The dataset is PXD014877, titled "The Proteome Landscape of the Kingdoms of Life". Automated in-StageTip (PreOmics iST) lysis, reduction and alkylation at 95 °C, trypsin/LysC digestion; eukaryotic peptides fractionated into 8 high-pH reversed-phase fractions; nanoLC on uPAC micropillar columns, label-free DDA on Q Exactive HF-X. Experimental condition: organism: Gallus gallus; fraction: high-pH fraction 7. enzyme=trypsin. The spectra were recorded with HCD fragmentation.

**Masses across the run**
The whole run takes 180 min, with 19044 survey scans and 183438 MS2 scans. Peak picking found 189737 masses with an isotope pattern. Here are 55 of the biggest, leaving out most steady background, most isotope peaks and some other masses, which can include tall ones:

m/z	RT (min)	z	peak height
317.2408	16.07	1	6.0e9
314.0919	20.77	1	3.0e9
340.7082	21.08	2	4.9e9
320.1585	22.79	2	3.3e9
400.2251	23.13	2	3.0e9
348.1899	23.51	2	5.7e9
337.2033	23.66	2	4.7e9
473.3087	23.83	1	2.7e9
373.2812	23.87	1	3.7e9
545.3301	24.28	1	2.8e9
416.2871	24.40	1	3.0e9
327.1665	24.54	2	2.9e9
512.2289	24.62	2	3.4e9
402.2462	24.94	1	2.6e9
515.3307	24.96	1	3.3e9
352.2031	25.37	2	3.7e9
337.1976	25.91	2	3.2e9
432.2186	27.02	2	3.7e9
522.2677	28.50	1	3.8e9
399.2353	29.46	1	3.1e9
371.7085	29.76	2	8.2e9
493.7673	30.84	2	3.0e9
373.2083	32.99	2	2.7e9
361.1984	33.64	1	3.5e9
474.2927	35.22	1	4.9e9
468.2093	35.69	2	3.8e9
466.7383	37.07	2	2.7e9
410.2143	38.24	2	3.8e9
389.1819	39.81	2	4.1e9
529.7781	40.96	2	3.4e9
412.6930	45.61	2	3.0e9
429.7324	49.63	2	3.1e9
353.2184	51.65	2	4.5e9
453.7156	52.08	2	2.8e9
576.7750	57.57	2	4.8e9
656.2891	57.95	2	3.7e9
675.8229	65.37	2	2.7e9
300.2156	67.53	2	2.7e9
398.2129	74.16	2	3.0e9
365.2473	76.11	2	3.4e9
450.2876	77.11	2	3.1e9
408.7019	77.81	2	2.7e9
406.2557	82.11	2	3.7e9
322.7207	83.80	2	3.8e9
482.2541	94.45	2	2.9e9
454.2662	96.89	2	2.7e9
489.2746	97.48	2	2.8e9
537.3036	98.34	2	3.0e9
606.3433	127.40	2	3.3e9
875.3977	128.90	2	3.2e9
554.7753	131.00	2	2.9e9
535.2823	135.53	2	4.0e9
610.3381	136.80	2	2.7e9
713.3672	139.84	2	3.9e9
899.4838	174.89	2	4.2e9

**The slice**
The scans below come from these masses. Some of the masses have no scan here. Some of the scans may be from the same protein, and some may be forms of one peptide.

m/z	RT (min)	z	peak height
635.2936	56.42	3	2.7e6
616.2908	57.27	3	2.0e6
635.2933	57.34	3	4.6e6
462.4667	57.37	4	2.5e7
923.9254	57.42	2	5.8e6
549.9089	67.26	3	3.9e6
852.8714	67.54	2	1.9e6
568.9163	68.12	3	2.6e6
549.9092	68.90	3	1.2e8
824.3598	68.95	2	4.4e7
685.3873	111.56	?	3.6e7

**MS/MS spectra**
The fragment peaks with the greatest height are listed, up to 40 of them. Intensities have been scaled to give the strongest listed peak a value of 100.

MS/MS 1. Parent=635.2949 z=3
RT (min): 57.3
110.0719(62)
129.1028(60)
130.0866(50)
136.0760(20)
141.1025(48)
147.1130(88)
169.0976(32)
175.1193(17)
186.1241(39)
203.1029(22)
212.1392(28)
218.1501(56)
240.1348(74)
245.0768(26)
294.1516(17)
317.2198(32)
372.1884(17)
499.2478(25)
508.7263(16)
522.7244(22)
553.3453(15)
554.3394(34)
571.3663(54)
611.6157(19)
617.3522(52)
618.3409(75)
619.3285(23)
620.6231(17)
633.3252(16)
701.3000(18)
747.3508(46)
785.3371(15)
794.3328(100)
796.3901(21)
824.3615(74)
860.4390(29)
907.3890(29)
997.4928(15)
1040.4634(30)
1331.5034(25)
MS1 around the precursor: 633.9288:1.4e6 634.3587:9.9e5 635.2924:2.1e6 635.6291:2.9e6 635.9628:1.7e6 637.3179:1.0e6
Ion assignments: imm(H) = 110.0719; y_1-H2O = 129.1028; y_1-NH3 = 130.0866; imm(Y) = 136.0760; y_1 = 147.1130; y_2 = 218.1501; b_2-NH3 = 240.1348; int DE = 245.0768; y_3 = 317.2198; b_3 = 372.1884; y_9^2+ = 499.2478; b_8^2+ = 522.7244; y_15^3+ = 611.6157; b_11^2+ = 701.3000; y_7 = 747.3508; b_13^2+ = 794.3328; y_14^2+ = 824.3615; y_8 = 860.4390; b_7 = 907.3890; y_9 = 997.4928
Assignment: AK[Carbamidomethyl]DEQYDHLDEADVAK, likely; [Carbamidomethyl]-AKDEQYDHLDEADVAK, long shot
The fragments leave the site open.
From: Heat shock 70 kDa protein 4 (HSPA4, A0A1D5PPF8), if the peptide is right

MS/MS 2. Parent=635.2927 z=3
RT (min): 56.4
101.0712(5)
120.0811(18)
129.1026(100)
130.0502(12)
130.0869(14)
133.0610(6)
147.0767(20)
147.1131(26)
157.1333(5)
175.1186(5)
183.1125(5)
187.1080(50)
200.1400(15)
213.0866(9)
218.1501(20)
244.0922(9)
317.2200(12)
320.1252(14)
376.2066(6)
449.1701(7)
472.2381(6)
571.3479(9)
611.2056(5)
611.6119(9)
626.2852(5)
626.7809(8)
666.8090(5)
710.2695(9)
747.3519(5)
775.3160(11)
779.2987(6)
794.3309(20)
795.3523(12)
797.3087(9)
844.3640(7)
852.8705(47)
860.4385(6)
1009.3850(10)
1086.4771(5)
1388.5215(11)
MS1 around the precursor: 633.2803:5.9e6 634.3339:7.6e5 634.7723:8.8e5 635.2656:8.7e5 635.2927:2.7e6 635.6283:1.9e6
Ion assignments: imm(Q) = 101.0712; y_1-H2O = 129.1026; y_1-NH3 = 130.0869; y_1 = 147.1131; b_2-NH3 = 183.1125; b_2 = 200.1400; y_2 = 218.1501; y_3 = 317.2200; y_15^3+ = 611.6119; y_11^2+ = 666.8090; y_7 = 747.3519; b_13^2+ = 794.3309; y_13^2+ = 795.3523; y_14-NH3^2+ = 844.3640; y_14^2+ = 852.8705; y_8 = 860.4385
Assignment: AKDEQYDH[Carbamidomethyl]LDEADVAK, likely; AKDEQYD[Carbamidomethyl]HLDEADVAK, long shot
The fragments leave the site open.
From: Heat shock 70 kDa protein 4 (HSPA4, A0A1D5PPF8), if the peptide is right

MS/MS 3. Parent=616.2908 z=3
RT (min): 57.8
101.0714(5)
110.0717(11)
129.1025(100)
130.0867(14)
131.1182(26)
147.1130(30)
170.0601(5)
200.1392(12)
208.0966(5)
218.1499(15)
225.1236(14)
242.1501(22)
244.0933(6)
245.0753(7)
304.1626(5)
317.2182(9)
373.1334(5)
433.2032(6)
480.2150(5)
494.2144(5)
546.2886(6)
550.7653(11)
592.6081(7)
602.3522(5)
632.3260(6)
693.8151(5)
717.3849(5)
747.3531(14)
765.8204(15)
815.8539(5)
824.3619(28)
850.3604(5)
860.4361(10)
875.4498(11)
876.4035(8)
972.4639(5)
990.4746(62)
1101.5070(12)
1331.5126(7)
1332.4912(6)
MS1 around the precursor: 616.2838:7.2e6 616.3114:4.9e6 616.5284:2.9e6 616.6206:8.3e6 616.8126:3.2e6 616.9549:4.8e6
Ion assignments: imm(Q) = 101.0714; imm(H) = 110.0717; y_1-H2O = 129.1025; y_1-NH3 = 130.0867; y_1 = 147.1130; b_2 = 200.1392; y_2 = 218.1499; y_3 = 317.2182; int DEQ = 373.1334; b_8^2+ = 494.2144; y_15^3+ = 592.6081; y_6 = 632.3260; y_12-NH3^2+ = 693.8151; y_7 = 747.3531; b_13^2+ = 765.8204; y_14-NH3^2+ = 815.8539; y_14^2+ = 824.3619; b_7 = 850.3604; y_8 = 860.4361
Assignment: AKDEQYDHLDEADVAK, very likely
From: Heat shock 70 kDa protein 4 (HSPA4, A0A1D5PPF8)

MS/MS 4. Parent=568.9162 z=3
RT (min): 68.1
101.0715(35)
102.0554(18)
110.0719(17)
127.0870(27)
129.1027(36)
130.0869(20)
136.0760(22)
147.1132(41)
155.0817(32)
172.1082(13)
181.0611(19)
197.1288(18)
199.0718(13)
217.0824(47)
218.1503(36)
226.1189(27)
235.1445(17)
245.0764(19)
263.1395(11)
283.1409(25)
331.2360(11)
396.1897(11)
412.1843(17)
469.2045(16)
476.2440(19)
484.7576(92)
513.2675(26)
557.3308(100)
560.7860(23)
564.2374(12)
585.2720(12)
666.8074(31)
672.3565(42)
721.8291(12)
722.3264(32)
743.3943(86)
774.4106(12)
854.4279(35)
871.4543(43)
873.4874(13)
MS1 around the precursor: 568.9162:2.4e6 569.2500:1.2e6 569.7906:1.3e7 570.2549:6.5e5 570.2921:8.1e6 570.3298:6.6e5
Ion assignments: imm(Q) = 101.0715; imm(E) = 102.0554; imm(H) = 110.0719; y_1-H2O = 129.1027; y_1-NH3 = 130.0869; imm(Y) = 136.0760; y_1 = 147.1132; a_2 = 217.0824; y_2 = 218.1503; b_2 = 245.0764; y_10^2+ = 585.2720; y_11^2+ = 666.8074; y_12-H2O^2+ = 721.8291; y_12-NH3^2+ = 722.3264
Assignment: DEQYDH[Carbamidomethyl]LDEADVAK, long shot; DEQYDHLDE[Carbamidomethyl]ADVAK, long shot
The fragments leave the site open.
From: Heat shock 70 kDa protein 4 (HSPA4, A0A1D5PPF8), if the peptide is right

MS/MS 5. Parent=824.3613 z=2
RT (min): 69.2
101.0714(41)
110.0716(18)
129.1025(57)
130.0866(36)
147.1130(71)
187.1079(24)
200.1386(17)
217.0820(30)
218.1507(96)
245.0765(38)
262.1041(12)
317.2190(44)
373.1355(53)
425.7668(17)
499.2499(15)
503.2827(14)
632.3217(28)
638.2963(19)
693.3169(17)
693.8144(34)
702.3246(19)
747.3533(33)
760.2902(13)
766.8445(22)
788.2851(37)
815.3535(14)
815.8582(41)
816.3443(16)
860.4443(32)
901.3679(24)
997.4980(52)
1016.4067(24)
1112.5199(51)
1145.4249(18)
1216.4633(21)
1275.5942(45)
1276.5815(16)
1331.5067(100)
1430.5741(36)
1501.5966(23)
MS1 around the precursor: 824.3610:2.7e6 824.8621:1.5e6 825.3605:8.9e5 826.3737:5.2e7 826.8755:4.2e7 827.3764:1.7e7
Compared with scan 3, this peptide measures about 199.14 Da lighter. Recurring here: that scan's y_1, y_2, y_3, y_6, y_7 and y_8.
Ion assignments: imm(Q) = 101.0714; imm(H) = 110.0716; y_1-H2O = 129.1025; y_1-NH3 = 130.0866; y_1 = 147.1130; y_2-H2O = 200.1386; a_2 = 217.0820; y_2 = 218.1507; b_2 = 245.0765; y_3 = 317.2190; b_3 = 373.1355; y_9^2+ = 499.2499; y_5 = 503.2827; y_6 = 632.3217; y_11^2+ = 638.2963; y_12-H2O^2+ = 693.3169; y_12-NH3^2+ = 693.8144; y_12^2+ = 702.3246; y_7 = 747.3533; a_6 = 760.2902; y_13^2+ = 766.8445; b_6 = 788.2851; precursor-H2O^2+ = 815.3535; precursor-NH3^2+ = 815.8582; y_8 = 860.4443; b_7 = 901.3679; y_9 = 997.4980; b_8 = 1016.4067; y_10 = 1112.5199; b_9 = 1145.4249; b_10 = 1216.4633; y_11 = 1275.5942; b_11 = 1331.5067; b_12 = 1430.5741; b_13 = 1501.5966
Assignment: DEQYDHLDEADVAK, near certain
From: Heat shock 70 kDa protein 4 (HSPA4, A0A1D5PPF8)

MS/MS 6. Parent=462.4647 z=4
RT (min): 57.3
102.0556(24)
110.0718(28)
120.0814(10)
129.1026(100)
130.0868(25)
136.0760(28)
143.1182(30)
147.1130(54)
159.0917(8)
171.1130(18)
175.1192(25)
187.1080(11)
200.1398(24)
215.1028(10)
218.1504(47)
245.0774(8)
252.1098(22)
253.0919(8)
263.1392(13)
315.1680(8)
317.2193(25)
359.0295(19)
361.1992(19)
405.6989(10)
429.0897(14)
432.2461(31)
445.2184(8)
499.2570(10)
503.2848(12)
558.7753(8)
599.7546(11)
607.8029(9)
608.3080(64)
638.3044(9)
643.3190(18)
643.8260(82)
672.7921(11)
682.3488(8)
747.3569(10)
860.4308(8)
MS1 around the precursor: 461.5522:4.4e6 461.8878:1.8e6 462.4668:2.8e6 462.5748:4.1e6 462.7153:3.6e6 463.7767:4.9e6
The same neutral mass as scan 3, at another charge and at about the same time. Shared peaks include scan 3's b_2, y_1, y_2, y_3, y_7 and y_8.
Ion assignments: imm(E) = 102.0556; imm(H) = 110.0718; y_1-H2O = 129.1026; y_1-NH3 = 130.0868; imm(Y) = 136.0760; y_1 = 147.1130; b_2 = 200.1398; y_2 = 218.1504; b_3 = 315.1680; y_3 = 317.2193; y_4 = 432.2461; y_9^2+ = 499.2570; y_5 = 503.2848; b_10-NH3^2+ = 599.7546; y_11^2+ = 638.3044; b_11^2+ = 672.7921; y_7 = 747.3569; y_8 = 860.4308
Assignment: AKDEQYDHLDEADVAK, near certain
From: Heat shock 70 kDa protein 4 (HSPA4, A0A1D5PPF8)

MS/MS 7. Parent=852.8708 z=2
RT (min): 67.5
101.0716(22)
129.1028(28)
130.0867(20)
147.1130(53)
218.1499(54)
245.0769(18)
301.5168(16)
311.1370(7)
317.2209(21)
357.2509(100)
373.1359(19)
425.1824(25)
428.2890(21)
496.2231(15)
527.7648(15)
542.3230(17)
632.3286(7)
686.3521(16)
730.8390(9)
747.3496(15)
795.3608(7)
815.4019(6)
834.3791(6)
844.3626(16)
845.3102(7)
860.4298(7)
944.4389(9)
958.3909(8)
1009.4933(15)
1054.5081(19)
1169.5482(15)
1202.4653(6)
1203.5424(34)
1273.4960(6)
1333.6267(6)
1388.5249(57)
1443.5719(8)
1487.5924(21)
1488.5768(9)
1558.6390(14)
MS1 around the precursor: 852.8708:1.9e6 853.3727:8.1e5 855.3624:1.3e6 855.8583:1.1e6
Relative to scan 5, the neutral mass is about 57.02 Da heavier. Shared peaks include that scan's b_2, b_3, y_1, y_2, y_3, y_6, y_7 and y_8. Shifted by that mass: that scan's b_6 to 845.3102, b_7 to 958.3909, b_9 to 1202.4653, b_10 to 1273.4960, b_11 to 1388.5249.
Ion assignments: imm(Q) = 101.0716; y_1-H2O = 129.1028; y_1-NH3 = 130.0867; y_1 = 147.1130; y_2 = 218.1499; b_2 = 245.0769; y_3 = 317.2209; b_3 = 373.1359; y_9^2+ = 527.7648; y_6 = 632.3286; y_12^2+ = 730.8390; y_7 = 747.3496; y_13^2+ = 795.3608; precursor-NH3^2+ = 844.3626; b_6 = 845.3102; y_8 = 860.4298; b_7 = 958.3909; y_9 = 1054.5081; y_10 = 1169.5482; b_9 = 1202.4653; b_10 = 1273.4960; b_11 = 1388.5249; b_12 = 1487.5924; b_13 = 1558.6390
Assignment: DEQYDH[Carbamidomethyl]LDEADVAK, likely
From: Heat shock 70 kDa protein 4 (HSPA4, A0A1D5PPF8), if the peptide is right

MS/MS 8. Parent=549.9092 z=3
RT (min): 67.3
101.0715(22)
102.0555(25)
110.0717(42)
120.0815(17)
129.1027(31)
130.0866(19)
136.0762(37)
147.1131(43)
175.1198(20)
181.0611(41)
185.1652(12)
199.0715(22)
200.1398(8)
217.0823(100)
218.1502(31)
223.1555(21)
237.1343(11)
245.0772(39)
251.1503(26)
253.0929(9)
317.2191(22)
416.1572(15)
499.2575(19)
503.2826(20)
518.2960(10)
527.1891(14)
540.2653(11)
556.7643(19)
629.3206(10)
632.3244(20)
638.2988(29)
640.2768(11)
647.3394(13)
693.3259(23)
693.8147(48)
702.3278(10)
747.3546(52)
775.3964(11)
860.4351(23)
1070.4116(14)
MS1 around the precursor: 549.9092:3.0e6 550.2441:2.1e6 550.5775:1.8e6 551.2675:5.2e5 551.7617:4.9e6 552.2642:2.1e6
The same neutral mass as scan 5, in a different charge state, but 2 min earlier. Shared peaks include that scan's y_3, y_5, y_6, y_7, y_8, y_9^2+, y_11^2+ and y_12^2+.
Ion assignments: imm(Q) = 101.0715; imm(E) = 102.0555; imm(H) = 110.0717; y_1-H2O = 129.1027; y_1-NH3 = 130.0866; imm(Y) = 136.0762; y_1 = 147.1131; y_2-H2O = 200.1398; a_2 = 217.0823; y_2 = 218.1502; int HL-CO = 223.1555; b_2 = 245.0772; int HL = 251.1503; int DH = 253.0929; y_3 = 317.2191; int YDH = 416.1572; y_9^2+ = 499.2575; y_5 = 503.2826; y_10^2+ = 556.7643; y_6 = 632.3244; y_11^2+ = 638.2988; y_12-H2O^2+ = 693.3259; y_12-NH3^2+ = 693.8147; y_12^2+ = 702.3278; y_7 = 747.3546; y_8 = 860.4351
Assignment: DEQYDHLDEADVAK, near certain
From: Heat shock 70 kDa protein 4 (HSPA4, A0A1D5PPF8)

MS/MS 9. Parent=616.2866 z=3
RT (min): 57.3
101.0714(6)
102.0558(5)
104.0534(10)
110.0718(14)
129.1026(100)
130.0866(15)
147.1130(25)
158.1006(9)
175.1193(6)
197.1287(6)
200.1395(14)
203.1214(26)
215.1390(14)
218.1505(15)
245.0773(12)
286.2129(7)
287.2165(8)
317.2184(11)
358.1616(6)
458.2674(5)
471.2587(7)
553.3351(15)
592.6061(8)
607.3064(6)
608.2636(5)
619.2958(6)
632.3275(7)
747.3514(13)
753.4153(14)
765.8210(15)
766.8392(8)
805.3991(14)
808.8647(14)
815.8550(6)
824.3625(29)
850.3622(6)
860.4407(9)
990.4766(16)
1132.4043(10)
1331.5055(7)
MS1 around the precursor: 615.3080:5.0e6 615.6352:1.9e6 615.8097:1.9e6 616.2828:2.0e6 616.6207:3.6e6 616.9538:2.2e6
The same neutral mass as scan 6, in a different charge state and at about the same time. The peaks in common include that scan's b_2, y_1, y_2, y_3, y_7 and y_8.
Ion assignments: imm(Q) = 101.0714; imm(E) = 102.0558; imm(H) = 110.0718; y_1-H2O = 129.1026; y_1-NH3 = 130.0866; y_1 = 147.1130; b_2 = 200.1395; y_2 = 218.1505; y_3 = 317.2184; int LDE = 358.1616; y_15^3+ = 592.6061; b_10^2+ = 608.2636; y_6 = 632.3275; y_7 = 747.3514; b_13^2+ = 765.8210; y_13^2+ = 766.8392; y_14-NH3^2+ = 815.8550; y_14^2+ = 824.3625; b_7 = 850.3622; y_8 = 860.4407
Assignment: AKDEQYDHLDEADVAK, near certain
From: Heat shock 70 kDa protein 4 (HSPA4, A0A1D5PPF8)

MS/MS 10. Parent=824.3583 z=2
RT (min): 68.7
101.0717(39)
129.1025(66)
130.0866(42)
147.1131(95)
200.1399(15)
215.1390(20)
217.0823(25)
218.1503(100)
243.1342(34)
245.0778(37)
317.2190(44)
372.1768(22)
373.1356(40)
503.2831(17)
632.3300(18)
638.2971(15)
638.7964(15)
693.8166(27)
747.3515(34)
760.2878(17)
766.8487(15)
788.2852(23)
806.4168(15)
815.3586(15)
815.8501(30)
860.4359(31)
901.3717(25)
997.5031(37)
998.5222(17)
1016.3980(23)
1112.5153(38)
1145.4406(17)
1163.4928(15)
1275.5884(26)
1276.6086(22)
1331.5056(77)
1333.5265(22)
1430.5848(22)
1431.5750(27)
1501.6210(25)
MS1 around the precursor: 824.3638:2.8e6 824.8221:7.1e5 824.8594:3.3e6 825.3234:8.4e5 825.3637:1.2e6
The same neutral mass as scan 8, at another charge. The peaks in common include that scan's y_1, y_2, y_3, y_5, y_6, y_7, y_8 and y_11^2+.
Ion assignments: imm(Q) = 101.0717; y_1-H2O = 129.1025; y_1-NH3 = 130.0866; y_1 = 147.1131; y_2-H2O = 200.1399; a_2 = 217.0823; y_2 = 218.1503; b_2 = 245.0778; y_3 = 317.2190; b_3 = 373.1356; y_5 = 503.2831; y_6 = 632.3300; y_11^2+ = 638.2971; y_11^2+ iso1 = 638.7964; y_12-NH3^2+ = 693.8166; y_7 = 747.3515; a_6 = 760.2878; y_13^2+ = 766.8487; b_6 = 788.2852; precursor-H2O^2+ = 815.3586; precursor-NH3^2+ = 815.8501; y_8 = 860.4359; b_7 = 901.3717; y_9 = 997.5031; b_8 = 1016.3980; y_10 = 1112.5153; b_9 = 1145.4406; y_11 = 1275.5884; b_11 = 1331.5056; b_12 = 1430.5848; b_13 = 1501.6210
Assignment: DEQYDHLDEADVAK, near certain
From: Heat shock 70 kDa protein 4 (HSPA4, A0A1D5PPF8)

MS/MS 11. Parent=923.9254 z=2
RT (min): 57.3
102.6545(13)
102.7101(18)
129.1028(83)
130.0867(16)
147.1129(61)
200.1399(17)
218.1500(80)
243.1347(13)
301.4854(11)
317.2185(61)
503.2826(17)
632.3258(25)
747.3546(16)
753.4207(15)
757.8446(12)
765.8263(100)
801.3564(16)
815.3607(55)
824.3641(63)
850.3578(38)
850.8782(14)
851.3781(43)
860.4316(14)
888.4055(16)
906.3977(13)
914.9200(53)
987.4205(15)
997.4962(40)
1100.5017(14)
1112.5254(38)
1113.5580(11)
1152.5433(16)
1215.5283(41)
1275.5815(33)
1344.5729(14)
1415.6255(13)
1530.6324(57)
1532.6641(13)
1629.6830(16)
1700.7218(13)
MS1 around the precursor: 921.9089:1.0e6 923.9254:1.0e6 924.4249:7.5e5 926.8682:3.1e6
The same neutral mass as scan 9, in a different charge state and at about the same time. Shared peaks include scan 9's b_13^2+, y_1, y_2, y_3, y_6, y_7, y_8 and y_14^2+.
Ion assignments: y_1-H2O = 129.1028; y_1-NH3 = 130.0867; y_1 = 147.1129; b_2 = 200.1399; y_2 = 218.1500; y_3 = 317.2185; y_5 = 503.2826; y_6 = 632.3258; y_7 = 747.3546; y_13-H2O^2+ = 757.8446; b_13^2+ = 765.8263; b_14^2+ = 815.3607; y_14^2+ = 824.3641; b_7 = 850.3578; b_15^2+ = 850.8782; y_8 = 860.4316; y_15^2+ = 888.4055; precursor-H2O^2+ = 914.9200; b_8 = 987.4205; y_9 = 997.4962; b_9 = 1100.5017; y_10 = 1112.5254; b_10 = 1215.5283; y_11 = 1275.5815; b_11 = 1344.5729; b_12 = 1415.6255; b_13 = 1530.6324; y_13 = 1532.6641; b_14 = 1629.6830; b_15 = 1700.7218
Assignment: AKDEQYDHLDEADVAK, near certain
From: Heat shock 70 kDa protein 4 (HSPA4, A0A1D5PPF8)

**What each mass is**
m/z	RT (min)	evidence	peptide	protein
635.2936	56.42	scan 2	AKDEQYDH[Carbamidomethyl]LDEADVAK (uncertain)	HSPA4, if the peptide is right
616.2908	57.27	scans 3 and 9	AKDEQYDHLDEADVAK	HSPA4
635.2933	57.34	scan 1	AK[Carbamidomethyl]DEQYDHLDEADVAK (uncertain)	HSPA4, if the peptide is right
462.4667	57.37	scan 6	AKDEQYDHLDEADVAK	HSPA4
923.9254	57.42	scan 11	AKDEQYDHLDEADVAK	HSPA4
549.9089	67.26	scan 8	DEQYDHLDEADVAK	HSPA4
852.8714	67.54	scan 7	DEQYDH[Carbamidomethyl]LDEADVAK (uncertain)	HSPA4, if the peptide is right
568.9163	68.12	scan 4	DEQYDH[Carbamidomethyl]LDEADVAK (only a guess)	HSPA4, if the peptide is right
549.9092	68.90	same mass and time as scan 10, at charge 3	DEQYDHLDEADVAK	HSPA4
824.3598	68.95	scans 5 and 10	DEQYDHLDEADVAK	HSPA4
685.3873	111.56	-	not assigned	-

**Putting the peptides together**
- Scans 3, 5, 6, 8, 9, 10 and 11: 2 peptides of Heat shock 70 kDa protein 4 (HSPA4, A0A1D5PPF8). These scans cover residues 718-733 of its 840 residues. Scans 1, 2, 4 and 7 may belong here too.